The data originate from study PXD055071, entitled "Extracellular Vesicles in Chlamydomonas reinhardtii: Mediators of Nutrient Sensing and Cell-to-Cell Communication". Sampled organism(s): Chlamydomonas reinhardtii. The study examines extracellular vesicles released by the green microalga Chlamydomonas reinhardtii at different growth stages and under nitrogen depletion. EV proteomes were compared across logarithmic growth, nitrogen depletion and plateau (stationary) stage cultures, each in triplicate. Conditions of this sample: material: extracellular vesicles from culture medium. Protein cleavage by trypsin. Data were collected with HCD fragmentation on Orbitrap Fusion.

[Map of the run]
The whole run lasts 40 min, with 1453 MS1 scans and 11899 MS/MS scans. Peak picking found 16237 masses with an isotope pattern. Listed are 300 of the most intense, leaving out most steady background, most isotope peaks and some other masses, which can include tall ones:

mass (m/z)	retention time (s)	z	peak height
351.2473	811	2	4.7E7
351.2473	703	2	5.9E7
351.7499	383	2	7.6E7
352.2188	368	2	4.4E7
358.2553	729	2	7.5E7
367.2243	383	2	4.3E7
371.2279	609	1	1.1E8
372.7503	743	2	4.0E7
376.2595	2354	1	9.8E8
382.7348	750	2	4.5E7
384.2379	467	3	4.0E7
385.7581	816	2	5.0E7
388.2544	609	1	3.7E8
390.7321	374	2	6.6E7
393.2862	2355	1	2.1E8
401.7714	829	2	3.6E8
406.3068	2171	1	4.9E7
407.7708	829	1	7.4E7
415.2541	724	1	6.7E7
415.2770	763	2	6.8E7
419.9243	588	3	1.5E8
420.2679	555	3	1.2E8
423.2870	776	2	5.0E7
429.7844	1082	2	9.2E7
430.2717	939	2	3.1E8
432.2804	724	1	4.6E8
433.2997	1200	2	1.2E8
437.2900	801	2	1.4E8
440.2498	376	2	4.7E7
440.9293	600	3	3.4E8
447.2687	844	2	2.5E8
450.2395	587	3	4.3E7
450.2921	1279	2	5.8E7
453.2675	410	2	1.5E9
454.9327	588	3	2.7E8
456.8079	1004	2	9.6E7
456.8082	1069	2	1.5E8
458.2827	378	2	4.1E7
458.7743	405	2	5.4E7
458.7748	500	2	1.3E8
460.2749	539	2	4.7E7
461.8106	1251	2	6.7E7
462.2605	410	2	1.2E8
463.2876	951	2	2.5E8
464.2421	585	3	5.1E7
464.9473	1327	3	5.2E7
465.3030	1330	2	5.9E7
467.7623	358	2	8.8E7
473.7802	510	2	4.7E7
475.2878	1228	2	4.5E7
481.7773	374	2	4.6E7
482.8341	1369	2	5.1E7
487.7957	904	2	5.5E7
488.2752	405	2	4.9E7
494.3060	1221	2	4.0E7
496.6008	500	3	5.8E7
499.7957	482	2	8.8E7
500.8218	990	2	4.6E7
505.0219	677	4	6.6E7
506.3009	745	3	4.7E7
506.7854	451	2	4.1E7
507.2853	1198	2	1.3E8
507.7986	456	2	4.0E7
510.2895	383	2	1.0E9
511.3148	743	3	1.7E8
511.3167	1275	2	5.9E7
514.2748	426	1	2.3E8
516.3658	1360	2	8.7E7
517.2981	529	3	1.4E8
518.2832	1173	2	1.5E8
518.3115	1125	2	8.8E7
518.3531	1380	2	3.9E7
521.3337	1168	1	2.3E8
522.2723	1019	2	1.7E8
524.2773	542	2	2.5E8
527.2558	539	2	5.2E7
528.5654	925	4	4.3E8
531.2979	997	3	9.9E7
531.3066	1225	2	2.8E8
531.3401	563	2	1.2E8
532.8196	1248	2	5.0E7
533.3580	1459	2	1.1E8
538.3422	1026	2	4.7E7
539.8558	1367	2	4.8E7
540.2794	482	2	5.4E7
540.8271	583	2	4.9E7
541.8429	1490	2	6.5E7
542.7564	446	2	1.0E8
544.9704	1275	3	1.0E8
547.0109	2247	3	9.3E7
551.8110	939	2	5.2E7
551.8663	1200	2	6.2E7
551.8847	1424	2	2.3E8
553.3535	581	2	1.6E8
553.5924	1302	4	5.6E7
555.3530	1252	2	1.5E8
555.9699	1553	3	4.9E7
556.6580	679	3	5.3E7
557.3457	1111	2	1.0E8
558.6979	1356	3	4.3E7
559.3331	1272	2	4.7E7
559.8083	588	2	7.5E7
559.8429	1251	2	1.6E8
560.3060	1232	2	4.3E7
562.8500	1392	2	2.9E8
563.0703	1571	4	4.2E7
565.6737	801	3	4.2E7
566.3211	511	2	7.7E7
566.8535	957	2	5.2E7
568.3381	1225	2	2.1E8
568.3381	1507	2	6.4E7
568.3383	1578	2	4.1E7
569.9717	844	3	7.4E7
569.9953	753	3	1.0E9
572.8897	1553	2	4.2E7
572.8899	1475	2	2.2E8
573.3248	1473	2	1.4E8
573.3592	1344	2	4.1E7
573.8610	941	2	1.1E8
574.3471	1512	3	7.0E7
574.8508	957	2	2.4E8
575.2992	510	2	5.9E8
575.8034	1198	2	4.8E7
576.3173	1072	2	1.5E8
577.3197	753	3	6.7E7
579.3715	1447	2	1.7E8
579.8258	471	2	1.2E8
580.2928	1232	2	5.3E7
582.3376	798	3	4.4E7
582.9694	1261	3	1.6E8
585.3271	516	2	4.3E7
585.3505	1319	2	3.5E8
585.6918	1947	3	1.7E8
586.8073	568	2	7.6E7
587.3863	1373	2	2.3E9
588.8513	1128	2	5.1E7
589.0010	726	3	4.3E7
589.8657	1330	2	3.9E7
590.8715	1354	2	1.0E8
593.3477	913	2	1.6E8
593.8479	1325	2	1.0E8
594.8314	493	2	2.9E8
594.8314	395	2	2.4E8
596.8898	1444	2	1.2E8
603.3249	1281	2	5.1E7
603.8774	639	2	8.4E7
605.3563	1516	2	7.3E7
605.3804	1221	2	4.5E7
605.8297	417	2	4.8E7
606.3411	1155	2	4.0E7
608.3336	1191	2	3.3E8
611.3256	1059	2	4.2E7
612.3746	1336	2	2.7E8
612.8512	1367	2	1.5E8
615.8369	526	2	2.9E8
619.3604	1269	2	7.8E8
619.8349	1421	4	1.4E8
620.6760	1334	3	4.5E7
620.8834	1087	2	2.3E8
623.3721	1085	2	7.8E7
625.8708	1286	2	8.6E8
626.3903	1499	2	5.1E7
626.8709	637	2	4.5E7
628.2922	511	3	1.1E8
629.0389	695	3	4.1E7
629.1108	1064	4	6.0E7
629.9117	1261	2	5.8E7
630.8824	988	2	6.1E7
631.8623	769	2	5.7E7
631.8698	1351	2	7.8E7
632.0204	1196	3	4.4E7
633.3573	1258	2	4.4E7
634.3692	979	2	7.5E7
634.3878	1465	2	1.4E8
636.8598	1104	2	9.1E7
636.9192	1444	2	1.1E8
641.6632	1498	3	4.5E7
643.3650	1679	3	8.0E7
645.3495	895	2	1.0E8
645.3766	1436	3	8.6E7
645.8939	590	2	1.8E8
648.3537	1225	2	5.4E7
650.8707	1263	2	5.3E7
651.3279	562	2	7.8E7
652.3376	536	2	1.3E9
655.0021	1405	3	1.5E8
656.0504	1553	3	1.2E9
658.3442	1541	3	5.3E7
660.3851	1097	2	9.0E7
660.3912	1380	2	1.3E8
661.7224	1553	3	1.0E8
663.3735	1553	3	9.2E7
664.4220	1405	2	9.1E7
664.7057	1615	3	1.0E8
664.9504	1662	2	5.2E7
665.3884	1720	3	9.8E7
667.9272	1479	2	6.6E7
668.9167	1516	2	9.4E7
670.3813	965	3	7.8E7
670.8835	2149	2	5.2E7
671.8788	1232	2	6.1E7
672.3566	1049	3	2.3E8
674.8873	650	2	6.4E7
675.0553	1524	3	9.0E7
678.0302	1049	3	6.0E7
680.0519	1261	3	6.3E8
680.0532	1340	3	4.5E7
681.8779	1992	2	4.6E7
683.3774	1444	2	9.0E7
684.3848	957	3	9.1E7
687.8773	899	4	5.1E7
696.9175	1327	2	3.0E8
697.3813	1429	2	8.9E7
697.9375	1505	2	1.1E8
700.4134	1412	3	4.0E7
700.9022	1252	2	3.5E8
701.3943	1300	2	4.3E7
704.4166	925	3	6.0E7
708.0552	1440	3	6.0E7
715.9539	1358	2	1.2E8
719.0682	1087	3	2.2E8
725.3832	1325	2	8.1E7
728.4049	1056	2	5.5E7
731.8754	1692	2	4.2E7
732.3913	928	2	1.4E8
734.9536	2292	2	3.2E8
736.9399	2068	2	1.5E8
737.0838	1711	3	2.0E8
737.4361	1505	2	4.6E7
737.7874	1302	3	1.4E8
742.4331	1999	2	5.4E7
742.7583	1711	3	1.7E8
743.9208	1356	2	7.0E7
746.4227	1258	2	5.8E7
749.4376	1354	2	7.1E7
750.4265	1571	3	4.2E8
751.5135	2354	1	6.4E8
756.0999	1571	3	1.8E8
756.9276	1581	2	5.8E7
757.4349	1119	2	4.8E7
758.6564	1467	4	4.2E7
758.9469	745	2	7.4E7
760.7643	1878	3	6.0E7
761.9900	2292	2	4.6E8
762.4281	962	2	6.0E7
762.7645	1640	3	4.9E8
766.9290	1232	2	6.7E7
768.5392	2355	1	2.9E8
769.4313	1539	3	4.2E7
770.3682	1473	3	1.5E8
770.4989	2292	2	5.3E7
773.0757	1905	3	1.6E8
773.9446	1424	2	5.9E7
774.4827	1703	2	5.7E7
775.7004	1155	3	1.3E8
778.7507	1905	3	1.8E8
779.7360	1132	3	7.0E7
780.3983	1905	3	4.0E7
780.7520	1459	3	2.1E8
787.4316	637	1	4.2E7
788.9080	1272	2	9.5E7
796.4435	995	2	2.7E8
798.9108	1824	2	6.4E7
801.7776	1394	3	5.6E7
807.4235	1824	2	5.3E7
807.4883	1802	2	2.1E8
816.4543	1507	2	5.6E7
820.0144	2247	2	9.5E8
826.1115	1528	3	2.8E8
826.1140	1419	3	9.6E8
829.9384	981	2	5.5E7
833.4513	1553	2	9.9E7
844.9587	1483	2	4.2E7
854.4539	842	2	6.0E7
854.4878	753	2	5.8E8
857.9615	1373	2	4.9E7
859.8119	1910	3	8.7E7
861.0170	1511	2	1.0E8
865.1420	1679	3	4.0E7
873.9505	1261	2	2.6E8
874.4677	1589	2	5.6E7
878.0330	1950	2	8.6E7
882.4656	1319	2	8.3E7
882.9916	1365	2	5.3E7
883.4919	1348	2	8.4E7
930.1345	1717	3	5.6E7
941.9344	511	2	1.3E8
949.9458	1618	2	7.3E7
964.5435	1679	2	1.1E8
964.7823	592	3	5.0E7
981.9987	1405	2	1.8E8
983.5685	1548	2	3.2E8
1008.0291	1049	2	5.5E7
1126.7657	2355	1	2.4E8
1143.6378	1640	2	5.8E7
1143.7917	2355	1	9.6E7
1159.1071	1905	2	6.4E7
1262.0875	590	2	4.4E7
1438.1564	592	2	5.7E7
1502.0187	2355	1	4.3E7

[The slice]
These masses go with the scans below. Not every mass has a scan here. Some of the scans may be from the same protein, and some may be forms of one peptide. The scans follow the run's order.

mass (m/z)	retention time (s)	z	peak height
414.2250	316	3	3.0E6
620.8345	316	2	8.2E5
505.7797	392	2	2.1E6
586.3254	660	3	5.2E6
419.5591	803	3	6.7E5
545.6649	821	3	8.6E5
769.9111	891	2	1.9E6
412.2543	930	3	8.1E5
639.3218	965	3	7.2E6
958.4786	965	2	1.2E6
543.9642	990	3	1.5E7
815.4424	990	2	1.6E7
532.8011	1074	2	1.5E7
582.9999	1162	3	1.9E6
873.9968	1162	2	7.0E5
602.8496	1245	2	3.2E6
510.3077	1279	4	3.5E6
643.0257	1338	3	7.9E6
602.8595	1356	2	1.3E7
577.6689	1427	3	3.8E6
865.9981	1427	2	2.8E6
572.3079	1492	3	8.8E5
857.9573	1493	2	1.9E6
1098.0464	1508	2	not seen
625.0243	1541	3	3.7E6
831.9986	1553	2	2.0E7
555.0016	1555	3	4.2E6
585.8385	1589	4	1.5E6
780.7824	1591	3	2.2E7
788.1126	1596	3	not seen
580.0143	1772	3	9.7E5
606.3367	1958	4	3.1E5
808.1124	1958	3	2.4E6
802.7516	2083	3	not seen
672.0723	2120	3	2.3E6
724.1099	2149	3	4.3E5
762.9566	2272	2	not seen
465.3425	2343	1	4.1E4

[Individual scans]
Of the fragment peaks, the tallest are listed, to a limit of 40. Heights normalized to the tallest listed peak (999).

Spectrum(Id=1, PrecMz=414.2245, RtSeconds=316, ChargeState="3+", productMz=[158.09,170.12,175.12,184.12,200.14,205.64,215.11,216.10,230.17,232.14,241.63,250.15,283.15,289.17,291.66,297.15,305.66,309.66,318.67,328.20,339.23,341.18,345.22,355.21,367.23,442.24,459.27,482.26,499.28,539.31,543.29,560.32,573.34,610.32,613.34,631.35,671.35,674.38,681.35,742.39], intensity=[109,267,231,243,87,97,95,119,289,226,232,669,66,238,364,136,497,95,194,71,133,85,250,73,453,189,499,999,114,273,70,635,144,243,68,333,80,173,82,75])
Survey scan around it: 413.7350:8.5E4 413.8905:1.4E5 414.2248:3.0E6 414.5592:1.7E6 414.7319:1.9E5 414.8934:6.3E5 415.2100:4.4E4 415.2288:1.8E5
Ranked matches:
#1 (tmt)-HDQATNLGR, probability 99%
From: Plasma membrane ATPase (CHLRE_03g164600v5, A8IFK0)
Assigned peaks: 175.12 y1; 232.14 y2; 345.22 y3; 459.27 y4; 560.32 y5; 631.35 y6; 367.23 b1; 184.12 b1 2+; 482.26 b2; 241.63 b2 2+; 610.32 b3; 305.66 b3 2+; 681.35 b4; 341.18 b4 2+; 158.09 y1-NH3; 215.11 y2-NH3; 328.20 y3-NH3; 442.24 y4-NH3; 543.29 y5-NH3; 613.34 y6-H2O; 742.39 y7-NH3; 297.15 b3-NH3 2+; 339.23 a1; 216.10 int. TN; 230.17 cleaved tag

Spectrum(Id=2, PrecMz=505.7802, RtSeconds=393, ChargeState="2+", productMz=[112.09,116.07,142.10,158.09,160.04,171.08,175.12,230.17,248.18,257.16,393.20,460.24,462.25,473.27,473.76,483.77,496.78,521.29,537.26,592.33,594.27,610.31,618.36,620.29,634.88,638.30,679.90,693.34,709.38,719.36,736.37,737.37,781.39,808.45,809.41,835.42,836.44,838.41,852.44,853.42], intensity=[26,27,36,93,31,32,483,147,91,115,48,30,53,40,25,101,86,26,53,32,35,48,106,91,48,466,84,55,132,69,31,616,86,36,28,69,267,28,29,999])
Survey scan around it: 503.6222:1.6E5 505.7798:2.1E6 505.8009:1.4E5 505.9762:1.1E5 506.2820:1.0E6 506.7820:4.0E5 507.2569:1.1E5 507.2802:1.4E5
Ranked matches:
#1 (tmt)-M(diox)GSTVVR, probability 90%
From: Plasma membrane ATPase (CHLRE_03g164600v5, A8IFK0)
Assigned peaks: 175.12 y1; 618.36 y6; 393.20 b1; 537.26 b3; 638.30 b4; 737.37 b5; 836.44 b6; 158.09 y1-NH3; 257.16 y2-NH3; 620.29 b4-H2O; 719.36 b5-H2O; 610.31 a4; 709.38 a5; 808.45 a6; 496.78 precursor-H2O 2+; 112.09 imm R-NH3; 230.17 cleaved tag

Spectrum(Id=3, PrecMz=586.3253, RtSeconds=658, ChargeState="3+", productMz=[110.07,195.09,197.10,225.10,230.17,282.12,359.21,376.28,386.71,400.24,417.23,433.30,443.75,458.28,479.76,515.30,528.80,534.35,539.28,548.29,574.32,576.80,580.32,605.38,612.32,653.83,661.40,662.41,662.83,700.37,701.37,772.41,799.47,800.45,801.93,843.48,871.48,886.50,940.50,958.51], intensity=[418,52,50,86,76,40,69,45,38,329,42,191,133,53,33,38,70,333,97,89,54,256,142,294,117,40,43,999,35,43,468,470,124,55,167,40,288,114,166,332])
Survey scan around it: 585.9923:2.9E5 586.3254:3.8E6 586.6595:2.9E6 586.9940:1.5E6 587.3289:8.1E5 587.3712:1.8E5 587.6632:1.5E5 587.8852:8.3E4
Ranked matches:
#1 (tmt)-EVGADAVSHGATGK(tmt), probability 99%
From: argininosuccinate synthase (CHLRE_09g416050v5, A8J506)
Assigned peaks: 376.28 y1; 433.30 y2; 534.35 y3; 605.38 y4; 662.41 y5; 799.47 y6; 400.24 y6 2+; 886.50 y7; 443.75 y7 2+; 528.80 y9 2+; 359.21 b1; 458.28 b2; 515.30 b3; 701.37 b5; 772.41 b6; 871.48 b7; 958.51 b8; 548.29 b9 2+; 576.80 b10 2+; 612.32 b11 2+; 662.83 b12 2+; 940.50 b8-H2O; 539.28 b9-H2O 2+; 653.83 b12-H2O 2+; 843.48 a7; 580.32 precursor-H2O 3+; 195.09 int. HG; 197.10 int. SH-CO; 225.10 int. SH; 282.12 int. SHG; 110.07 imm H; 230.17 cleaved tag

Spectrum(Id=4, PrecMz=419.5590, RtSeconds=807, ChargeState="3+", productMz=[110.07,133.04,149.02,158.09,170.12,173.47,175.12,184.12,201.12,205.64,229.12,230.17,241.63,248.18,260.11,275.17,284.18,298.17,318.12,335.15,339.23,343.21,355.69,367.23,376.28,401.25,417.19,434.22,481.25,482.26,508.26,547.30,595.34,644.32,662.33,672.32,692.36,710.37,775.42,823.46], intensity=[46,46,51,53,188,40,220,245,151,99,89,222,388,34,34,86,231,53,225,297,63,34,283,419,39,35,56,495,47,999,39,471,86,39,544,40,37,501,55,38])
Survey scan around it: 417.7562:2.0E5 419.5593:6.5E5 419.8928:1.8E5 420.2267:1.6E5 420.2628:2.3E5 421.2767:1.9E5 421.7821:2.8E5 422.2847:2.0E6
Ranked matches:
#1 (tmt)-HDLDLVC(cam)R, probability 99%
From: Serine/threonine-protein phosphatase (CHLRE_06g292550v5, Q9XGU3)
Assigned peaks: 175.12 y1; 335.15 y2; 434.22 y3; 547.30 y4; 662.33 y5; 775.42 y6; 367.23 b1; 184.12 b1 2+; 482.26 b2; 241.63 b2 2+; 595.34 b3; 298.17 b3 2+; 710.37 b4; 355.69 b4 2+; 823.46 b5; 158.09 y1-NH3; 318.12 y2-NH3; 417.19 y3-NH3; 644.32 y5-H2O; 692.36 b4-H2O; 339.23 a1; 201.12 int. DL-CO; 229.12 int. DL; 260.11 int. VC(cam); 110.07 imm H; 133.04 imm C(cam); 230.17 cleaved tag

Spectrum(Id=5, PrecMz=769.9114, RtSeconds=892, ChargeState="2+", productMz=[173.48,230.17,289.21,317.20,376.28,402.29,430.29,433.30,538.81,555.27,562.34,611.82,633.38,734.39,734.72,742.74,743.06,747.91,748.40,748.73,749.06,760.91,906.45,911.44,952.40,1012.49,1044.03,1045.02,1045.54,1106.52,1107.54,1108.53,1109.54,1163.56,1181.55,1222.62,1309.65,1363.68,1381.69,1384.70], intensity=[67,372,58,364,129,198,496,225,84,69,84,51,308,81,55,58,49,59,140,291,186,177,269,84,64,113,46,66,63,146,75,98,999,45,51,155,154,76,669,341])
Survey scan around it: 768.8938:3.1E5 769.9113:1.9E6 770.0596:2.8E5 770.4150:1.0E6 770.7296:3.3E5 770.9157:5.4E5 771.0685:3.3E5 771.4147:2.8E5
Ranked matches:
#1 (tmt)-SLPTM(diox)DAEGK(tmt), probability 90%
From: Plasma membrane ATPase (CHLRE_03g164600v5, A8IFK0)
Assigned peaks: 376.28 y1; 433.30 y2; 562.34 y3; 633.38 y4; 748.40 y5; 911.44 y6; 1012.49 y7; 1109.54 y8; 555.27 y8 2+; 1222.62 y9; 611.82 y9 2+; 317.20 b1; 430.29 b2; 906.45 b6; 1106.52 b8; 1163.56 b9; 289.21 a1; 402.29 a2; 760.91 precursor-H2O 2+; 230.17 cleaved tag

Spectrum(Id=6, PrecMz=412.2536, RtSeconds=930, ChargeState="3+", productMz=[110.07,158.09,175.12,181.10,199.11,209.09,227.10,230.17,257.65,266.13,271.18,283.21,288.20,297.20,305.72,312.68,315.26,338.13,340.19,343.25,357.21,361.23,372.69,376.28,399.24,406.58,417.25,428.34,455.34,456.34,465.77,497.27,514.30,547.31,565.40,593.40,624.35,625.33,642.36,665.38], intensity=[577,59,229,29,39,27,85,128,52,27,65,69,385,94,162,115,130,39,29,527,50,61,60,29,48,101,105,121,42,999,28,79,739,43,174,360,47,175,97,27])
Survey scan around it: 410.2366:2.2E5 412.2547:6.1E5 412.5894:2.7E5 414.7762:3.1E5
Ranked matches:
#1 (tmt)-LLHQPELR, probability 99%
From: AAA+ ATPase domain-containing protein (CHLRE_17g747247v5, A0A2K3CS49)
Assigned peaks: 175.12 y1; 288.20 y2; 417.25 y3; 514.30 y4; 257.65 y4 2+; 642.36 y5; 343.25 b1; 456.34 b2; 593.40 b3; 297.20 b3 2+; 361.23 b4 2+; 158.09 y1-NH3; 271.18 y2-NH3; 399.24 y3-H2O; 497.27 y4-NH3; 624.35 y5-H2O; 625.33 y5-NH3; 312.68 y5-H2O 2+; 465.77 b6-NH3 2+; 315.26 a1; 428.34 a2; 565.40 a3; 406.58 precursor-NH3 3+; 199.11 int. PE-CO; 209.09 int. PE-H2O; 227.10 int. PE; 266.13 int. HQ; 340.19 int. PEL; 110.07 imm H; 230.17 cleaved tag

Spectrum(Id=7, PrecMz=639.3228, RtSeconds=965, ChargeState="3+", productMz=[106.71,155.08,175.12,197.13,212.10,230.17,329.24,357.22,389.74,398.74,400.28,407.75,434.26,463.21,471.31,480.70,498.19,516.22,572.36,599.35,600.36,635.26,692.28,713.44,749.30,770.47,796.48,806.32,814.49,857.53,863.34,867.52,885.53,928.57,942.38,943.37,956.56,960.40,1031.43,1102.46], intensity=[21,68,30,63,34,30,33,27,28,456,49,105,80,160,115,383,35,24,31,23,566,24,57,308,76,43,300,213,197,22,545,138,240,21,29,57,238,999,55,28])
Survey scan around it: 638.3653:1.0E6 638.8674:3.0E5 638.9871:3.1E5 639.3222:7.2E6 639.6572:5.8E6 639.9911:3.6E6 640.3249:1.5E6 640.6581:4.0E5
Ranked matches:
#1 (tmt)-VAAELTAAPGGGGGDQC(cam)R, probability 99%
From: AAA+ ATPase domain-containing protein (CHLRE_17g747247v5, A0A2K3CS49)
Assigned peaks: 175.12 y1; 463.21 y3; 635.26 y5; 692.28 y6; 749.30 y7; 806.32 y8; 863.34 y9; 960.40 y10; 480.70 y10 2+; 1031.43 y11; 516.22 y11 2+; 329.24 b1; 400.28 b2; 471.31 b3; 600.36 b4; 713.44 b5; 814.49 b6; 885.53 b7; 956.56 b8; 942.38 y10-H2O; 943.37 y10-NH3; 796.48 b6-H2O; 867.52 b7-H2O; 572.36 a4; 857.53 a7; 928.57 a8; 155.08 int. PG; 212.10 int. PGG; 230.17 cleaved tag

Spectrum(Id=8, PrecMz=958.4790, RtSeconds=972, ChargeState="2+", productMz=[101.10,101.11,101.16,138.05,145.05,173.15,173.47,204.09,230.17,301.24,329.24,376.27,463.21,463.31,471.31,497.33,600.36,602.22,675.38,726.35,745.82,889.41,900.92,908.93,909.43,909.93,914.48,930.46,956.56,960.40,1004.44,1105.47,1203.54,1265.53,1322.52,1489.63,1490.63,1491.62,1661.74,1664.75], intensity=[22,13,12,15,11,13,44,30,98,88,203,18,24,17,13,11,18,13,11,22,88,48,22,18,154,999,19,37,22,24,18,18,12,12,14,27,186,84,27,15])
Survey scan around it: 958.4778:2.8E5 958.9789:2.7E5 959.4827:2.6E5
Same neutral mass as scan 7, in a different charge state and at about the same time. The peaks in common include scan 7's b1, b3, b4, b8, y3 and y10.
Ranked matches:
#1 (tmt)-VAAELTAAPGGGGGDQC(cam)R, probability 90%
From: AAA+ ATPase domain-containing protein (CHLRE_17g747247v5, A0A2K3CS49)
Assigned peaks: 463.21 y3; 960.40 y10; 329.24 b1; 471.31 b3; 600.36 b4; 956.56 b8; 301.24 a1; 230.17 cleaved tag

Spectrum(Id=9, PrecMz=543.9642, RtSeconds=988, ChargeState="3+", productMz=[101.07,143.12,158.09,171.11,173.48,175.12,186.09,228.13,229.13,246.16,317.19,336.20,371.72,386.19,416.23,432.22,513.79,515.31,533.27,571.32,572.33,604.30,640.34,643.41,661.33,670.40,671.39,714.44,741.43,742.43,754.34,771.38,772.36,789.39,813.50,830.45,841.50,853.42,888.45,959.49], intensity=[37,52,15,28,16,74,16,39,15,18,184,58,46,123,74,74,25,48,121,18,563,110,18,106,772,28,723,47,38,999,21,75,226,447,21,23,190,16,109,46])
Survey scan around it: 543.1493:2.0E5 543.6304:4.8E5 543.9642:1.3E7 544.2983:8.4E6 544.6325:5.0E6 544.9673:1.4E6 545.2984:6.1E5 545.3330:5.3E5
Ranked matches:
#1 (tmt)-ADVGVAVQGATDAAR, probability 99%
From: Plasma membrane ATPase (CHLRE_03g164600v5, A8IFK0)
Assigned peaks: 175.12 y1; 246.16 y2; 317.19 y3; 432.22 y4; 533.27 y5; 604.30 y6; 661.33 y7; 789.39 y8; 888.45 y9; 959.49 y10; 416.23 b2; 515.31 b3; 572.33 b4; 671.39 b5; 742.43 b6; 841.50 b7; 158.09 y1-NH3; 229.13 y2-NH3; 771.38 y8-H2O; 772.36 y8-NH3; 386.19 y8-H2O 2+; 714.44 a6; 813.50 a7; 143.12 int. VA-CO; 171.11 int. VA; 186.09 int. QG; 228.13 int. VQ; 101.07 imm Q

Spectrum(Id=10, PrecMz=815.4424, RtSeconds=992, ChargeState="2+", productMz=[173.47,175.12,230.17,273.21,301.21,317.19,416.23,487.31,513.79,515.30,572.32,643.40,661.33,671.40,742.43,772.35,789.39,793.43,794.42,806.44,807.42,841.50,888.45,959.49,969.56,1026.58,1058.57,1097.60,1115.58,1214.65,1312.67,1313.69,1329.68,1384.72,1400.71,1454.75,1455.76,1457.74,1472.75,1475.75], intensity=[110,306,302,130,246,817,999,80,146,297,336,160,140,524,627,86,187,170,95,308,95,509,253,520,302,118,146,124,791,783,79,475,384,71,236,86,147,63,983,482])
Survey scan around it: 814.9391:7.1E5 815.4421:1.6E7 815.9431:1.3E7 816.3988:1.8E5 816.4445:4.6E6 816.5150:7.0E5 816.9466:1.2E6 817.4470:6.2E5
Same neutral mass as scan 9, in a different charge state and at about the same time. The peaks in common include that scan's b6, b7, y1, y3, y7, y8, y9 and y10.
Ranked matches:
#1 (tmt)-ADVGVAVQGATDAAR, probability 99%
From: Plasma membrane ATPase (CHLRE_03g164600v5, A8IFK0)
Assigned peaks: 175.12 y1; 317.19 y3; 661.33 y7; 789.39 y8; 888.45 y9; 959.49 y10; 1058.57 y11; 1115.58 y12; 1214.65 y13; 1329.68 y14; 301.21 b1; 416.23 b2; 515.30 b3; 572.32 b4; 671.40 b5; 742.43 b6; 841.50 b7; 969.56 b8; 1026.58 b9; 1313.69 b12; 1384.72 b13; 1455.76 b14; 772.35 y8-NH3; 273.21 a1; 487.31 a3; 643.40 a5; 806.44 precursor-H2O 2+; 230.17 cleaved tag

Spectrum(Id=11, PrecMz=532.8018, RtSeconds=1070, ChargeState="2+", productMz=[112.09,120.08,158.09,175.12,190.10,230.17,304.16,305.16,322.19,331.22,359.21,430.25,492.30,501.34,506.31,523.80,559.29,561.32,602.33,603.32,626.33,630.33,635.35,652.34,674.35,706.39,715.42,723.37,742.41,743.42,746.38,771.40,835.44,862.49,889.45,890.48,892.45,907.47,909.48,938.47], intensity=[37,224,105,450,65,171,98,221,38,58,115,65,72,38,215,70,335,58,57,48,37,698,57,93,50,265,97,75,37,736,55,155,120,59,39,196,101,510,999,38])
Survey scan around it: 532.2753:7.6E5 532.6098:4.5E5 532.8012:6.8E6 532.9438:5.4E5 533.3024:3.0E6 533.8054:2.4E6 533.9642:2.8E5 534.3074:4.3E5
Ranked matches:
#1 (tmt)-EAEALFR, probability 99%
From: AAA+ ATPase domain-containing protein (CHLRE_17g747247v5, A0A2K3CS49)
Assigned peaks: 175.12 y1; 322.19 y2; 506.31 y4; 635.35 y5; 706.39 y6; 359.21 b1; 430.25 b2; 559.29 b3; 630.33 b4; 743.42 b5; 890.48 b6; 158.09 y1-NH3; 305.16 y2-NH3; 331.22 a1; 602.33 a4; 715.42 a5; 862.49 a6; 523.80 precursor-H2O 2+; 112.09 imm R-NH3; 120.08 imm F; 230.17 cleaved tag

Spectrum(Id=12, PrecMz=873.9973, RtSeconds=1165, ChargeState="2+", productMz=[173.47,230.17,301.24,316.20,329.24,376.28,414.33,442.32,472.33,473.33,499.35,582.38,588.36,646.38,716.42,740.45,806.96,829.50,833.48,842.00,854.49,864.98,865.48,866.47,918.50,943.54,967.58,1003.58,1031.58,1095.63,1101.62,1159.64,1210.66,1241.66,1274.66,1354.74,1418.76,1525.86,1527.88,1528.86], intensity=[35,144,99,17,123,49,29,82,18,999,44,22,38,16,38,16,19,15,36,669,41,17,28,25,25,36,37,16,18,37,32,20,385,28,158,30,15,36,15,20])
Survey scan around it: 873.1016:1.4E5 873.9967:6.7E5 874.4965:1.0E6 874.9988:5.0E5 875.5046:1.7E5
Ranked matches:
#1 (tmt)-VLGM(ox)GTNIQDPK(tmt), probability 99%
From: Plasma membrane ATPase (CHLRE_03g164600v5, A8IFK0)
Assigned peaks: 376.28 y1; 473.33 y2; 588.36 y3; 716.42 y4; 829.50 y5; 943.54 y6; 1101.62 y8; 1418.76 y11; 329.24 b1; 442.32 b2; 499.35 b3; 646.38 b4; 918.50 b7; 1031.58 b8; 1159.64 b9; 1274.66 b10; 1241.66 y10-CH4SO; 740.45 b6-CH4SO; 854.49 b7-CH4SO; 967.58 b8-CH4SO; 1210.66 b10-CH4SO; 301.24 a1; 414.33 a2; 1003.58 a8; 842.00 precursor-CH4SO 2+; 864.98 precursor-H2O 2+; 865.48 precursor-NH3 2+; 230.17 cleaved tag

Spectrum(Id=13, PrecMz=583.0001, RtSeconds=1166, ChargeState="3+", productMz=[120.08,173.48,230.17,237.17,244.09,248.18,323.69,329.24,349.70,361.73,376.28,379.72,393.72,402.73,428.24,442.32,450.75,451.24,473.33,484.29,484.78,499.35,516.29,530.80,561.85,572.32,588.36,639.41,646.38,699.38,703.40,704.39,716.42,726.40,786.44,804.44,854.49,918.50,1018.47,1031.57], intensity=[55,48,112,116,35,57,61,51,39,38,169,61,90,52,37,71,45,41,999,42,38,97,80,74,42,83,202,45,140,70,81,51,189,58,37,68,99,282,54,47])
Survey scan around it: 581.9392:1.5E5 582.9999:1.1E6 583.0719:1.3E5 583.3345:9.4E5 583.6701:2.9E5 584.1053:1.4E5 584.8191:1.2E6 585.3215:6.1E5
The same neutral mass as scan 12, in a different charge state and at about the same time. Recurring here: that scan's b3, b4, b7, b8, y1, y2, y3 and y4.
Ranked matches:
#1 (tmt)-VLGM(ox)GTNIQDPK(tmt), probability 99%
From: Plasma membrane ATPase (CHLRE_03g164600v5, A8IFK0)
Assigned peaks: 376.28 y1; 473.33 y2; 237.17 y2 2+; 588.36 y3; 716.42 y4; 329.24 b1; 442.32 b2; 499.35 b3; 646.38 b4; 703.40 b5; 804.44 b6; 918.50 b7; 1031.57 b8; 699.38 y4-NH3; 349.70 y4-H2O 2+; 786.44 b6-H2O; 854.49 b7-CH4SO; 244.09 int. QD; 230.17 cleaved tag

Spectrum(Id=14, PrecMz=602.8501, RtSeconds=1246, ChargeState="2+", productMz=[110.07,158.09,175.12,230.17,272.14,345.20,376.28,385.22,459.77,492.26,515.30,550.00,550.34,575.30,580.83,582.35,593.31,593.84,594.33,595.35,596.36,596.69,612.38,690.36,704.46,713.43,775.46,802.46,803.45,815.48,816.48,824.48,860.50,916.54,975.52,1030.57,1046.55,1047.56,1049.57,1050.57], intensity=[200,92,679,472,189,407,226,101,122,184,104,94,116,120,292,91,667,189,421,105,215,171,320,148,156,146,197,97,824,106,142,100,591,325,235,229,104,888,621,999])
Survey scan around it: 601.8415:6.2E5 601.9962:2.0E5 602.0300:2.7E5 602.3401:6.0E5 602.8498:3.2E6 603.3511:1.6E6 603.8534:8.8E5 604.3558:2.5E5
Ranked matches:
#1 (tmt)-DFTPIINR, probability 99%
From: Uncharacterized protein (CHLRE_09g393543v5, A8J091)
Assigned peaks: 175.12 y1; 612.38 y5; 713.43 y6; 860.50 y7; 345.20 b1; 492.26 b2; 593.31 b3; 690.36 b4; 803.45 b5; 916.54 b6; 158.09 y1-NH3; 272.14 y2-NH3; 385.22 y3-NH3; 595.35 y5-NH3; 575.30 b3-H2O; 775.46 a5; 593.84 precursor-H2O 2+; 594.33 precursor-NH3 2+; 230.17 cleaved tag

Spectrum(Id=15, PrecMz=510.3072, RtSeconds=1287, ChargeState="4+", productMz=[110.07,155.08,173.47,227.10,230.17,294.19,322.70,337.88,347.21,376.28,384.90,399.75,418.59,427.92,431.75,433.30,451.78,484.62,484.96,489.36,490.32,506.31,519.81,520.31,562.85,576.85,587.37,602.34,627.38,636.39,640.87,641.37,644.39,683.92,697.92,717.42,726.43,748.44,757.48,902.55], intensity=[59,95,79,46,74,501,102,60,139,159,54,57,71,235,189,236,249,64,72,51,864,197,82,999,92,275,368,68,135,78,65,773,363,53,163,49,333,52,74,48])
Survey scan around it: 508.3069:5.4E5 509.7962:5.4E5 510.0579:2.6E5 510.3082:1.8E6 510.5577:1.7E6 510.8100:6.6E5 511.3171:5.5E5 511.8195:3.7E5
Ranked matches:
#1 (tmt)-K(tmt)WEHLELGPGGK(tmt), probability 99%
From: KOW domain-containing protein (CHLRE_16g652550v5, A8J9D9)
Assigned peaks: 376.28 y1; 433.30 y2; 490.32 y3; 587.37 y4; 294.19 y4 2+; 644.39 y5; 322.70 y5 2+; 757.48 y6; 902.55 b3; 451.78 b3 2+; 520.31 b4 2+; 347.21 b4 3+; 576.85 b5 2+; 384.90 b5 3+; 641.37 b6 2+; 427.92 b6 3+; 697.92 b7 2+; 726.43 b8 2+; 484.62 b8 3+; 717.42 b8-H2O 2+; 155.08 int. GP; 110.07 imm H; 230.17 cleaved tag; 484.96 b8 3+ isotope

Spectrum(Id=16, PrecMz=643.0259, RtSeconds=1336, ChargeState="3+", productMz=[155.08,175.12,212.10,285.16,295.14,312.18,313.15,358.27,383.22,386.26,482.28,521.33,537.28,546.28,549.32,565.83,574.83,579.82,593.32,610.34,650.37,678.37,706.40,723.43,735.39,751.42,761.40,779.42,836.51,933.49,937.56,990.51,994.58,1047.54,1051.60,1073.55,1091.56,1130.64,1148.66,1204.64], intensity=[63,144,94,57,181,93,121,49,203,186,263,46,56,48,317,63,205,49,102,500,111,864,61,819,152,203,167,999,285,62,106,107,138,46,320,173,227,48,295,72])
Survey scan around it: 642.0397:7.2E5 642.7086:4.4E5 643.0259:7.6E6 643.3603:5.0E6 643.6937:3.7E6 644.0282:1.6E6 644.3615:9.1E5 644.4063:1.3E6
Ranked matches:
#1 (tmt)-GVYETPGGTILQVAHR, probability 99%
From: argininosuccinate synthase (CHLRE_09g416050v5, A8J506)
Assigned peaks: 175.12 y1; 312.18 y2; 383.22 y3; 482.28 y4; 610.34 y5; 723.43 y6; 836.51 y7; 937.56 y8; 994.58 y9; 1051.60 y10; 1148.66 y11; 574.83 y11 2+; 386.26 b2; 549.32 b3; 678.37 b4; 779.42 b5; 933.49 b7; 990.51 b8; 1091.56 b9; 1204.64 b10; 593.32 y5-NH3; 706.40 y6-NH3; 1130.64 y11-H2O; 565.83 y11-H2O 2+; 761.40 b5-H2O; 1073.55 b9-H2O; 358.27 a2; 521.33 a3; 650.37 a4; 751.42 a5; 155.08 int. PG; 212.10 int. PGG; 313.15 int. TPGG

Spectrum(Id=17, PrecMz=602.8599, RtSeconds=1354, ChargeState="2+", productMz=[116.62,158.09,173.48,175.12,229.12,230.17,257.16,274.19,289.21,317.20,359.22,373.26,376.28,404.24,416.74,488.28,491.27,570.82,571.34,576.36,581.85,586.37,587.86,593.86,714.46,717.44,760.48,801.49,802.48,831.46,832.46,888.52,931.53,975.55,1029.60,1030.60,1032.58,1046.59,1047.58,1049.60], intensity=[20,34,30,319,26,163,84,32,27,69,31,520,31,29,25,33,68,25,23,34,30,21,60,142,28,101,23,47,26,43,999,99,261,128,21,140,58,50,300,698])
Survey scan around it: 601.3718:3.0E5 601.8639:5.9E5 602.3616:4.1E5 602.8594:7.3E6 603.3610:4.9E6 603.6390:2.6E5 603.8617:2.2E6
Ranked matches:
#1 (tmt)-SSSLLDVVR, probability 99%
From: AAA+ ATPase domain-containing protein (CHLRE_17g747247v5, A0A2K3CS49)
Assigned peaks: 175.12 y1; 274.19 y2; 373.26 y3; 488.28 y4; 714.46 y6; 801.49 y7; 888.52 y8; 317.20 b1; 404.24 b2; 491.27 b3; 717.44 b5; 832.46 b6; 931.53 b7; 1030.60 b8; 158.09 y1-NH3; 257.16 y2-NH3; 289.21 a1; 593.86 precursor-H2O 2+; 229.12 int. LD; 230.17 cleaved tag

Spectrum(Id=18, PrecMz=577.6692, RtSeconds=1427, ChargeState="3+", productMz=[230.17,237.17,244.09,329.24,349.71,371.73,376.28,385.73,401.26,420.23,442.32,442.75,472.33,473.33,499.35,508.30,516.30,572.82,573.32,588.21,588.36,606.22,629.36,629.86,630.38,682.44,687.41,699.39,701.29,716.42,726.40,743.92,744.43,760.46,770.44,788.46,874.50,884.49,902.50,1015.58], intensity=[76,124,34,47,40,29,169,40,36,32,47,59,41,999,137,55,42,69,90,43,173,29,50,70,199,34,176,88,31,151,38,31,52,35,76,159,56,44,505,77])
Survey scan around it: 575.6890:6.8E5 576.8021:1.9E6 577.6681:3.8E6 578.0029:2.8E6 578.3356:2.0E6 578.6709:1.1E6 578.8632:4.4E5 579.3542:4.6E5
Against scan 13, the neutral mass is about 15.99 Da lighter. Recurring here: scan 13's b1, b2, b3, y1, y2, y2 2+, y3 and y4. Moved by the same mass: that scan's b4 to 630.38, b5 to 687.41, b6 to 788.46, b7 to 902.50, b8 to 1015.58.
Ranked matches:
#1 (tmt)-VLGMGTNIQDPK(tmt), probability 99%
From: Plasma membrane ATPase (CHLRE_03g164600v5, A8IFK0)
Assigned peaks: 376.28 y1; 473.33 y2; 237.17 y2 2+; 588.36 y3; 716.42 y4; 329.24 b1; 442.32 b2; 499.35 b3; 630.38 b4; 687.41 b5; 788.46 b6; 902.50 b7; 1015.58 b8; 699.39 y4-NH3; 349.71 y4-H2O 2+; 770.44 b6-H2O; 884.49 b7-H2O; 760.46 a6; 874.50 a7; 244.09 int. QD; 230.17 cleaved tag

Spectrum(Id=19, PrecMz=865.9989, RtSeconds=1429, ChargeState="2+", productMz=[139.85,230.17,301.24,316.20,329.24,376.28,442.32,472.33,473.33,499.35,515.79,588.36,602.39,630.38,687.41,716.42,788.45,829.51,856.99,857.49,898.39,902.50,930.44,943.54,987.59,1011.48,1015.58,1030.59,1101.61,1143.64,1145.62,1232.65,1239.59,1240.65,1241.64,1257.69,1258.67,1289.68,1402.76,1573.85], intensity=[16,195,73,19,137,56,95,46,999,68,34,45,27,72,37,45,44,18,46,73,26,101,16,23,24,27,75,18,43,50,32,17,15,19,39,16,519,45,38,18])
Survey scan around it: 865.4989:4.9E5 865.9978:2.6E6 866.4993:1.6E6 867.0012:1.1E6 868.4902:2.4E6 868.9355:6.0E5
Same neutral mass as scan 18, at another charge and at about the same time. Shared peaks include that scan's b5, b6, b7, b8, y1, y2, y3 and y4.
Ranked matches:
#1 (tmt)-VLGMGTNIQDPK(tmt), probability 99%
From: Plasma membrane ATPase (CHLRE_03g164600v5, A8IFK0)
Assigned peaks: 376.28 y1; 473.33 y2; 588.36 y3; 716.42 y4; 943.54 y6; 1101.61 y8; 1232.65 y9; 1289.68 y10; 1402.76 y11; 329.24 b1; 442.32 b2; 499.35 b3; 630.38 b4; 687.41 b5; 788.45 b6; 902.50 b7; 1015.58 b8; 1143.64 b9; 1258.67 b10; 1240.65 b10-H2O; 1241.64 b10-NH3; 301.24 a1; 602.39 a4; 987.59 a8; 856.99 precursor-H2O 2+; 857.49 precursor-NH3 2+; 230.17 cleaved tag

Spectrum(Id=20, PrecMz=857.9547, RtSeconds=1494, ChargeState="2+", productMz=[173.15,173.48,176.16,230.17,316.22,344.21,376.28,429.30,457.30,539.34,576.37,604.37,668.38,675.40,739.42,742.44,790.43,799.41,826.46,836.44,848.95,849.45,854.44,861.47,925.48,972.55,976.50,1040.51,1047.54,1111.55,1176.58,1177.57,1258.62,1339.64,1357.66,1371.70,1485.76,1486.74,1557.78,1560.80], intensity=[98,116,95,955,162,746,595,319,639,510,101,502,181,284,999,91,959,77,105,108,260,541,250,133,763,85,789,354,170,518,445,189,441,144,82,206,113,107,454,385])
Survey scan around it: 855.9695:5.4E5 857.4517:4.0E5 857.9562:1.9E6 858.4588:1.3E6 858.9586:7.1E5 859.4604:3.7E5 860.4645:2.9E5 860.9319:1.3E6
Ranked matches:
#1 (tmt)-NLFADADAEYK(tmt), probability 99%
From: Vesicle-fusing ATPase (CHLRE_10g461250v5, A8I175)
Assigned peaks: 376.28 y1; 539.34 y2; 668.38 y3; 739.42 y4; 854.44 y5; 925.48 y6; 1040.51 y7; 1111.55 y8; 1258.62 y9; 1371.70 y10; 344.21 b1; 457.30 b2; 604.37 b3; 675.40 b4; 790.43 b5; 861.47 b6; 976.50 b7; 1047.54 b8; 1176.58 b9; 1339.64 b10; 836.44 y5-H2O; 316.22 a1; 429.30 a2; 576.37 a3; 848.95 precursor-H2O 2+; 849.45 precursor-NH3 2+; 230.17 cleaved tag

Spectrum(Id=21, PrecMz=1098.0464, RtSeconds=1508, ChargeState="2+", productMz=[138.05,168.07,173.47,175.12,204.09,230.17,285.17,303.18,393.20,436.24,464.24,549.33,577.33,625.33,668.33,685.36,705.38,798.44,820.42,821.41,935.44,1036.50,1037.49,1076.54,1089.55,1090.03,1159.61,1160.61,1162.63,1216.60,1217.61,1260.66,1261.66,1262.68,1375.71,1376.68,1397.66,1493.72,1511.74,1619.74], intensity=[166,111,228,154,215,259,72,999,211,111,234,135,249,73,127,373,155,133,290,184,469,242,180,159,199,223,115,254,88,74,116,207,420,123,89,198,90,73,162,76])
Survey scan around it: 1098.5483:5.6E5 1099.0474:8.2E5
Ranked matches:
#1 (tmt)-M(diox)AIQDDTPTYLPGLDQR, probability 90%
From: Plasma membrane ATPase (CHLRE_03g164600v5, A8IFK0)
Assigned peaks: 175.12 y1; 303.18 y2; 685.36 y6; 798.44 y7; 1159.61 y10; 1260.66 y11; 1375.71 y12; 393.20 b1; 464.24 b2; 577.33 b3; 705.38 b4; 820.42 b5; 935.44 b6; 1397.66 b10; 285.17 y2-H2O; 668.33 y6-NH3; 1493.72 b11-NH3; 436.24 a2; 549.33 a3; 1089.55 precursor-NH3 2+; 230.17 cleaved tag

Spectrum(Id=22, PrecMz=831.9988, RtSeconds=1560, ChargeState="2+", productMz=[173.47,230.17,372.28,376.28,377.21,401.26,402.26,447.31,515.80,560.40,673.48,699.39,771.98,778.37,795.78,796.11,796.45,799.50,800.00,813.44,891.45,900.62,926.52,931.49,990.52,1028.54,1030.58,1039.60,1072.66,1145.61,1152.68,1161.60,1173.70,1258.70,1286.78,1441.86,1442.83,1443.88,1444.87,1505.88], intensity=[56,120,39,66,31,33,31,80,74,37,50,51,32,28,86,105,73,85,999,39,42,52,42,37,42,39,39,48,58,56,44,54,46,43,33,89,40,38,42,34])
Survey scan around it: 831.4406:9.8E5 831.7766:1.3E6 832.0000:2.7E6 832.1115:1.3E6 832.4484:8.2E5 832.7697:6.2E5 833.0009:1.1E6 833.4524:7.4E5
Ranked matches:
#1 (tmt)-M(ox)ITGDNILIAK(tmt), probability 99%
From: Plasma membrane ATPase (CHLRE_03g164600v5, A8IFK0)
Assigned peaks: 376.28 y1; 447.31 y2; 560.40 y3; 673.48 y4; 900.62 y6; 1072.66 y8; 1173.70 y9; 1286.78 y10; 377.21 b1; 990.52 b7; 699.39 b5-CH4SO; 813.44 b6-CH4SO; 926.52 b7-CH4SO; 1039.60 b8-CH4SO; 1152.68 b9-CH4SO; 800.00 precursor-CH4SO 2+; 230.17 cleaved tag

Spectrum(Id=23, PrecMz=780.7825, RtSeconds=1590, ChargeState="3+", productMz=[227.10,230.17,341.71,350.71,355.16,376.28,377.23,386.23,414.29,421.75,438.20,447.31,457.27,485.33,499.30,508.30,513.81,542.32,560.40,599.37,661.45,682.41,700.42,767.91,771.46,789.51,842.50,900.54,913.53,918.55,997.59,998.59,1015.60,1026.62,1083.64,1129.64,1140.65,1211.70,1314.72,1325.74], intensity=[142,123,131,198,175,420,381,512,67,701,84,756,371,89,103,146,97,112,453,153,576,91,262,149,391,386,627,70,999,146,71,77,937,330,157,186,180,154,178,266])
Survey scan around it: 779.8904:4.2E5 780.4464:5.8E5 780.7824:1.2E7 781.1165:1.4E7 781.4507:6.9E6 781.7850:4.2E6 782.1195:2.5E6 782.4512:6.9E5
Ranked matches:
#1 (tmt)-LAANTAAALGGANPEQTLAK(tmt), probability 99%
From: Plasma membrane ATPase (CHLRE_03g164600v5, A8IFK0)
Assigned peaks: 376.28 y1; 447.31 y2; 560.40 y3; 661.45 y4; 789.51 y5; 918.55 y6; 1015.60 y7; 508.30 y7 2+; 1129.64 y8; 1314.72 y11; 414.29 b2; 485.33 b3; 599.37 b4; 700.42 b5; 771.46 b6; 842.50 b7; 913.53 b8; 1026.62 b9; 1083.64 b10; 1140.65 b11; 1211.70 b12; 1325.74 b13; 900.54 y6-H2O; 997.59 y7-H2O; 499.30 y7-H2O 2+; 682.41 b5-H2O; 227.10 int. PE; 355.16 int. PEQ; 230.17 cleaved tag; 998.59 y7-H2O isotope

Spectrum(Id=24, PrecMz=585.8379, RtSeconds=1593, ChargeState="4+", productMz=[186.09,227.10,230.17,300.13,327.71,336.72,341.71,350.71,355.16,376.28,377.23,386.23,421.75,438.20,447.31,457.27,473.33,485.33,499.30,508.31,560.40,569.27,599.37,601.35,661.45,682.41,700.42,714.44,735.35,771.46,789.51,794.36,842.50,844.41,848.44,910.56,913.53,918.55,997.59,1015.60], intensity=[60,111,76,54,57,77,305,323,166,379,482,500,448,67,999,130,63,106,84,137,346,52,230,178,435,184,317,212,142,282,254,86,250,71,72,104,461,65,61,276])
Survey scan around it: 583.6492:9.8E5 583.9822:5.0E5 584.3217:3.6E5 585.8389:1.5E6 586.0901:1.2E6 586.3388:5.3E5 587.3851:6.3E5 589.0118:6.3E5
Same neutral mass as scan 23, at another charge and at about the same time. Recurring here: that scan's y1, y2, y3, y4, y5, y6, y7 and y7 2+.
Ranked matches:
#1 (tmt)-LAANTAAALGGANPEQTLAK(tmt), probability 99%
From: Plasma membrane ATPase (CHLRE_03g164600v5, A8IFK0)
Assigned peaks: 376.28 y1; 447.31 y2; 560.40 y3; 661.45 y4; 789.51 y5; 918.55 y6; 1015.60 y7; 508.31 y7 2+; 485.33 b3; 599.37 b4; 700.42 b5; 771.46 b6; 842.50 b7; 913.53 b8; 997.59 y7-H2O; 499.30 y7-H2O 2+; 682.41 b5-H2O; 186.09 int. AN; 227.10 int. PE; 300.13 int. GGAN; 355.16 int. PEQ; 230.17 cleaved tag

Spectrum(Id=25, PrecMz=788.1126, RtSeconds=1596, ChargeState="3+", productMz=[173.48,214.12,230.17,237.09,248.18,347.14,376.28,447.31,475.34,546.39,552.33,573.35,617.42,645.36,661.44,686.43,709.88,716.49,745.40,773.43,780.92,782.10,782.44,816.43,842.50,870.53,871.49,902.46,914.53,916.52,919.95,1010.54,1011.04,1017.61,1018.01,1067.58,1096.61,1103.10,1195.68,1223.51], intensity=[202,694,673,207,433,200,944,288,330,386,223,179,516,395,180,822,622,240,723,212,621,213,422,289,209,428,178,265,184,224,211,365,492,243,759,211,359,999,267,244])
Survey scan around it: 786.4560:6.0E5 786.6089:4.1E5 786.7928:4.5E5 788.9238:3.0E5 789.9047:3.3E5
Ranked matches:
#1 (tmt)-LAANTAAALGGANPEQTLAK(tmt) with a sodium ion in place of a proton (+21.982 Da); the site is not settled, probability 30%
From: Plasma membrane ATPase (CHLRE_03g164600v5, A8IFK0), if the peptide is right
Assigned peaks: 376.28 y1; 447.31 y2; 661.44 y4; 1010.54 y19 2+; 842.50 b7; 782.10 precursor-H2O 3+; 782.44 precursor-NH3 3+; 230.17 cleaved tag; 1011.04 y19 2+ isotope

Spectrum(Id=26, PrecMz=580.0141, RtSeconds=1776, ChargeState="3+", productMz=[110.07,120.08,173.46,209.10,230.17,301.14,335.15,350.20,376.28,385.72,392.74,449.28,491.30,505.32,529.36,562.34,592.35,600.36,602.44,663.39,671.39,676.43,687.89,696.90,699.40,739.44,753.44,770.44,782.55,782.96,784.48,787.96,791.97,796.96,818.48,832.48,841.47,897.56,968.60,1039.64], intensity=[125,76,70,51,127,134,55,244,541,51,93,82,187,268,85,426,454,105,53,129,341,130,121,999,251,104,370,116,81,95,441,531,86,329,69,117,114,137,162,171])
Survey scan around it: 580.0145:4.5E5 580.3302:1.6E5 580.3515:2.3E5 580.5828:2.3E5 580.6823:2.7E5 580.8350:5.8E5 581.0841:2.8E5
Ranked matches:
#1 (tmt)-DLAAALLAAHADK(tmt), probability 99%
From: AAA+ ATPase domain-containing protein (CHLRE_17g747247v5, A0A2K3CS49)
Assigned peaks: 376.28 y1; 491.30 y2; 562.34 y3; 699.40 y4; 350.20 y4 2+; 770.44 y5; 385.72 y5 2+; 841.47 y6; 600.36 b4; 671.39 b5; 784.48 b6; 897.56 b7; 968.60 b8; 1039.64 b9; 209.10 int. AH; 110.07 imm H; 230.17 cleaved tag

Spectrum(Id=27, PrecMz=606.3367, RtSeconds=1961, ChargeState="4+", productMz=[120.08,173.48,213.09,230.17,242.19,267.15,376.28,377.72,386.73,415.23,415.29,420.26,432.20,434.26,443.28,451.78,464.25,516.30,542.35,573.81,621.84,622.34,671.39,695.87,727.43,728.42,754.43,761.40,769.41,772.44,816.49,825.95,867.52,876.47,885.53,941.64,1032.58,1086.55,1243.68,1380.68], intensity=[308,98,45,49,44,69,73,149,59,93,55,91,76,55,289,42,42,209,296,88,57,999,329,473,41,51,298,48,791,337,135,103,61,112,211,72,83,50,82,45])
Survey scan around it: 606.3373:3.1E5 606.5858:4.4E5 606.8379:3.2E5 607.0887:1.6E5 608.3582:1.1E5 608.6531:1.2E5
Ranked matches:
#1 (tmt)-GGVVETLFFPDEK(tmt)LPC(cam)R, probability 99%
From: Mitochondrial cardiolipin hydrolase (CHLREDRAFT_190403, A8IW99)
Assigned peaks: 432.20 y3; 451.78 y5 2+; 516.30 y6 2+; 573.81 y7 2+; 1243.68 y8; 622.34 y8 2+; 415.23 y8 3+; 695.87 y9 2+; 464.25 y9 3+; 769.41 y10 2+; 825.95 y11 2+; 876.47 y12 2+; 443.28 b3; 542.35 b4; 671.39 b5; 772.44 b6; 885.53 b7; 1032.58 b8; 754.43 b6-H2O; 867.52 b7-H2O; 415.29 a3; 213.09 int. PD; 120.08 imm F; 230.17 cleaved tag

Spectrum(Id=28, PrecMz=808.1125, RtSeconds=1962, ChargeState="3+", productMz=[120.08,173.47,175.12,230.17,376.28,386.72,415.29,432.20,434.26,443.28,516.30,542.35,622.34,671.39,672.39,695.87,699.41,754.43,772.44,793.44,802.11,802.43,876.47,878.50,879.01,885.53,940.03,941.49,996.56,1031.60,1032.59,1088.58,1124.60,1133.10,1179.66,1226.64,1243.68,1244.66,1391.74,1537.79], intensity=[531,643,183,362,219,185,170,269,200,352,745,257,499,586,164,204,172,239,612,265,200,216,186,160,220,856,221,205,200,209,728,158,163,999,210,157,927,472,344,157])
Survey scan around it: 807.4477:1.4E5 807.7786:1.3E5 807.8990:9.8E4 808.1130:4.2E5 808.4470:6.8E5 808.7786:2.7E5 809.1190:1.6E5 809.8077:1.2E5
Same neutral mass as scan 27, in a different charge state and at about the same time. Shared peaks include that scan's b7, b8, y3, y6 2+, y8, y8 2+, y9 2+ and y12 2+.
Ranked matches:
#1 (tmt)-GGVVETLFFPDEK(tmt)LPC(cam)R, probability 99%
From: Mitochondrial cardiolipin hydrolase (CHLREDRAFT_190403, A8IW99)
Assigned peaks: 175.12 y1; 432.20 y3; 1031.60 y6; 516.30 y6 2+; 1243.68 y8; 622.34 y8 2+; 695.87 y9 2+; 1537.79 y10; 876.47 y12 2+; 443.28 b3; 542.35 b4; 671.39 b5; 772.44 b6; 885.53 b7; 1032.59 b8; 1179.66 b9; 1391.74 b11; 1124.60 b16 2+; 1226.64 y8-NH3; 754.43 b6-H2O; 415.29 a3; 802.11 precursor-H2O 3+; 802.43 precursor-NH3 3+; 120.08 imm F; 230.17 cleaved tag

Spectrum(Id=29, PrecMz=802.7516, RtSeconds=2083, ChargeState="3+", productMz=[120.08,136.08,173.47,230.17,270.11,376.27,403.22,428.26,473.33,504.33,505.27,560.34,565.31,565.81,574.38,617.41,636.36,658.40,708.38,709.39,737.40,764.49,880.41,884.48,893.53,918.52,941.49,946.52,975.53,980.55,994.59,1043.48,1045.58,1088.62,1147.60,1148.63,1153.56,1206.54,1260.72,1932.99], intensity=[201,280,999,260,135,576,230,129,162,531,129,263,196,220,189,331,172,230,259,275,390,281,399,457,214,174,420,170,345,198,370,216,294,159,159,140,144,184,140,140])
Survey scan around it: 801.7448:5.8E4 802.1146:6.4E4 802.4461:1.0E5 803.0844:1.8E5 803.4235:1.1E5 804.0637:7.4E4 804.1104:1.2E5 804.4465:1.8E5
Ranked matches:
#1 (tmt)-GVSYTFGPDC(cam)VTEFLQK(tmt), probability 99%
From: Serine/threonine-protein phosphatase (CHLRE_06g292550v5, Q9XGU3)
Assigned peaks: 376.27 y1; 504.33 y2; 617.41 y3; 764.49 y4; 893.53 y5; 994.59 y6; 636.36 b4; 737.40 b5; 884.48 b6; 941.49 b7; 1153.56 b9; 270.11 int. GPD; 120.08 imm F; 136.08 imm Y; 230.17 cleaved tag

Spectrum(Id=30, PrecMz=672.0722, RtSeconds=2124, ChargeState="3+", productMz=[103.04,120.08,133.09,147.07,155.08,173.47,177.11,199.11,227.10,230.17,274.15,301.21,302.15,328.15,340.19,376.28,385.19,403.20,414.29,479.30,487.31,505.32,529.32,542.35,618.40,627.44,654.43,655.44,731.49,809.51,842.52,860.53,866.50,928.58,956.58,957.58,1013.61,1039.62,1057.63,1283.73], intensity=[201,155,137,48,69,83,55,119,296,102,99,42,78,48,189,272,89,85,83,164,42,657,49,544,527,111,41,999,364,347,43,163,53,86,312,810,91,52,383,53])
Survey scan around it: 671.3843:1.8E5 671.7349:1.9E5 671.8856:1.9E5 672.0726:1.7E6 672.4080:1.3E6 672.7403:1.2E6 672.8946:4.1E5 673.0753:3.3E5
Ranked matches:
#1 (tmt)-ALQLPGFTPELIEK(tmt), probability 99%
From: Uncharacterized protein (CHLRE_09g393543v5, A8J091)
Assigned peaks: 376.28 y1; 505.32 y2; 618.40 y3; 731.49 y4; 860.53 y5; 957.58 y6; 479.30 y6 2+; 301.21 b1; 414.29 b2; 542.35 b3; 655.44 b4; 809.51 b6; 956.58 b7; 1057.63 b8; 1283.73 b10; 487.31 y2-H2O; 842.52 y5-H2O; 1039.62 b8-H2O; 627.44 a4; 928.58 a7; 155.08 int. PG; 199.11 int. TP; 227.10 int. PE; 302.15 int. PGF; 328.15 int. TPE; 340.19 int. PEL; 403.20 int. PGFT; 120.08 imm F; 230.17 cleaved tag

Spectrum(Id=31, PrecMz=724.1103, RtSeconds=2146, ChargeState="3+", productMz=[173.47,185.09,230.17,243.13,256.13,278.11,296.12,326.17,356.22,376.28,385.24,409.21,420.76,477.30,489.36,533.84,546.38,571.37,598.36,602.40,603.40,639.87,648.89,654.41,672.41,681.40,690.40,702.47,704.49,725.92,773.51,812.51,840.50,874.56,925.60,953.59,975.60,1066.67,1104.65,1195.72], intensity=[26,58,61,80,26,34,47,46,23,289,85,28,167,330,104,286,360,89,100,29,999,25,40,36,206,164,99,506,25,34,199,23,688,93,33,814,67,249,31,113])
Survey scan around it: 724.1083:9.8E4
Ranked matches:
#1 (tmt)-ILDTPALLETTAVGGIK(tmt), probability 99%
From: Uncharacterized protein (CHLRE_11g482900v5, A8J7A7)
Assigned peaks: 376.28 y1; 489.36 y2; 546.38 y3; 603.40 y4; 702.47 y5; 773.51 y6; 874.56 y7; 975.60 y8; 1104.65 y9; 571.37 b3; 672.41 b4; 840.50 b6; 953.59 b7; 1066.67 b8; 1195.72 b9; 654.41 b4-H2O; 812.51 a6; 925.60 a7; 243.13 int. LE; 356.22 int. LLE; 230.17 cleaved tag

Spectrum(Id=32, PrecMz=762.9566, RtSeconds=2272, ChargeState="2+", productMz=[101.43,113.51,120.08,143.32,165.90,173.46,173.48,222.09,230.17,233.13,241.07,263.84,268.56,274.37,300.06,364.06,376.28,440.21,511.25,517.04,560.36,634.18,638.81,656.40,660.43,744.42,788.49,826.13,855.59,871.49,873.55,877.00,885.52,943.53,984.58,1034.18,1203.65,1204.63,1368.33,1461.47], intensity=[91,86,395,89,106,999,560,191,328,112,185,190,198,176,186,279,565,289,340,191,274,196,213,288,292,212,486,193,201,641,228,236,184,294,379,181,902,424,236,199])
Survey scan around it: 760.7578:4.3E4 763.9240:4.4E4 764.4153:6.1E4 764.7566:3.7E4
Ranked matches: no reliable match

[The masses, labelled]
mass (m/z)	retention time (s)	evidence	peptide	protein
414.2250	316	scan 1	(tmt)-HDQATNLGR	Plasma membrane ATPase (A8IFK0)
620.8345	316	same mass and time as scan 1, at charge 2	(tmt)-HDQATNLGR	Plasma membrane ATPase (A8IFK0)
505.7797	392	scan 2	(tmt)-M(diox)GSTVVR	Plasma membrane ATPase (A8IFK0)
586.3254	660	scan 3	(tmt)-EVGADAVSHGATGK(tmt)	argininosuccinate synthase (A8J506)
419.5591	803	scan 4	(tmt)-HDLDLVC(cam)R	Serine/threonine-protein phosphatase (Q9XGU3)
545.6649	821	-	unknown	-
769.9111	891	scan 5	(tmt)-SLPTM(diox)DAEGK(tmt)	Plasma membrane ATPase (A8IFK0)
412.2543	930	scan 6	(tmt)-LLHQPELR	AAA+ ATPase domain-containing protein (A0A2K3CS49)
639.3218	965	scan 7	(tmt)-VAAELTAAPGGGGGDQC(cam)R	AAA+ ATPase domain-containing protein (A0A2K3CS49)
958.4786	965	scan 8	(tmt)-VAAELTAAPGGGGGDQC(cam)R	AAA+ ATPase domain-containing protein (A0A2K3CS49)
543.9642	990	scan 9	(tmt)-ADVGVAVQGATDAAR	Plasma membrane ATPase (A8IFK0)
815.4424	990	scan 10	(tmt)-ADVGVAVQGATDAAR	Plasma membrane ATPase (A8IFK0)
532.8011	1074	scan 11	(tmt)-EAEALFR	AAA+ ATPase domain-containing protein (A0A2K3CS49)
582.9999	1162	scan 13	(tmt)-VLGM(ox)GTNIQDPK(tmt)	Plasma membrane ATPase (A8IFK0)
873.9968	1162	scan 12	(tmt)-VLGM(ox)GTNIQDPK(tmt)	Plasma membrane ATPase (A8IFK0)
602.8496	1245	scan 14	(tmt)-DFTPIINR	Uncharacterized protein (A8J091)
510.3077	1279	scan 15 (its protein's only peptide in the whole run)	(tmt)-K(tmt)WEHLELGPGGK(tmt)	KOW domain-containing protein (A8J9D9) (rests on one peptide)
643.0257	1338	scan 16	(tmt)-GVYETPGGTILQVAHR	argininosuccinate synthase (A8J506)
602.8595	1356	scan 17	(tmt)-SSSLLDVVR	AAA+ ATPase domain-containing protein (A0A2K3CS49)
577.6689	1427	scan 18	(tmt)-VLGMGTNIQDPK(tmt)	Plasma membrane ATPase (A8IFK0)
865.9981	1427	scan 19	(tmt)-VLGMGTNIQDPK(tmt)	Plasma membrane ATPase (A8IFK0)
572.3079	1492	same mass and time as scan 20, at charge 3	(tmt)-NLFADADAEYK(tmt)	Vesicle-fusing ATPase (A8I175)
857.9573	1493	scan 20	(tmt)-NLFADADAEYK(tmt)	Vesicle-fusing ATPase (A8I175)
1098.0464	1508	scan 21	(tmt)-M(diox)AIQDDTPTYLPGLDQR	Plasma membrane ATPase (A8IFK0)
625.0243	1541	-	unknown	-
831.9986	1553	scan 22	(tmt)-M(ox)ITGDNILIAK(tmt)	Plasma membrane ATPase (A8IFK0)
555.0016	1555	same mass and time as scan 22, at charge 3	(tmt)-M(ox)ITGDNILIAK(tmt)	Plasma membrane ATPase (A8IFK0)
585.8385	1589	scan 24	(tmt)-LAANTAAALGGANPEQTLAK(tmt)	Plasma membrane ATPase (A8IFK0)
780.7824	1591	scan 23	(tmt)-LAANTAAALGGANPEQTLAK(tmt)	Plasma membrane ATPase (A8IFK0)
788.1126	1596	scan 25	(tmt)-LAANTAAALGGANPEQTLAK(tmt) + a sodium ion in place of a proton (+21.982 Da) (site open) (only a guess)	Plasma membrane ATPase (A8IFK0), if the peptide is right
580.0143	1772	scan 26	(tmt)-DLAAALLAAHADK(tmt)	AAA+ ATPase domain-containing protein (A0A2K3CS49)
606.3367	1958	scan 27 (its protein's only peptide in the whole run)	(tmt)-GGVVETLFFPDEK(tmt)LPC(cam)R	CHLREDRAFT_190403 (rests on one peptide)
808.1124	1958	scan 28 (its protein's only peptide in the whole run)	(tmt)-GGVVETLFFPDEK(tmt)LPC(cam)R	CHLREDRAFT_190403 (rests on one peptide)
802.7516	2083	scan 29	(tmt)-GVSYTFGPDC(cam)VTEFLQK(tmt)	Serine/threonine-protein phosphatase (Q9XGU3)
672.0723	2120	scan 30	(tmt)-ALQLPGFTPELIEK(tmt)	Uncharacterized protein (A8J091)
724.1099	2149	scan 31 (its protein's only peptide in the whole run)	(tmt)-ILDTPALLETTAVGGIK(tmt)	Uncharacterized protein (A8J7A7) (rests on one peptide)
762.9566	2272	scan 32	unknown	-
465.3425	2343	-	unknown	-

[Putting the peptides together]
- Scans 1, 2, 5, 9, 10, 12, 13, 18, 19, 21, 22, 23 and 24: 8 peptides of Plasma membrane ATPase (CHLRE_03g164600v5, A8IFK0). These scans cover residues 189-195, 330-346, 495-505, 510-531, 588-602, 975-983 and 1055-1074 of its 1081 residues. Scan 25 may belong here too.
- Scans 3 and 16: 2 peptides of argininosuccinate synthase (CHLRE_09g416050v5, A8J506). These scans cover residues 145-158 and 310-325 of its 441 residues.
- Scans 4 and 29: 2 peptides of Serine/threonine-protein phosphatase (CHLRE_06g292550v5, Q9XGU3). These scans cover residues 219-243 of its 304 residues.
- Scans 6, 7, 8, 11, 17 and 26: 5 peptides of AAA+ ATPase domain-containing protein (CHLRE_17g747247v5, A0A2K3CS49). These scans cover residues 173-181, 421-433, 438-445, 588-605 and 1645-1651 of its 1846 residues.
- Scans 14 and 30: 2 peptides of Uncharacterized protein (CHLRE_09g393543v5, A8J091). These scans cover residues 442-463 of its 654 residues.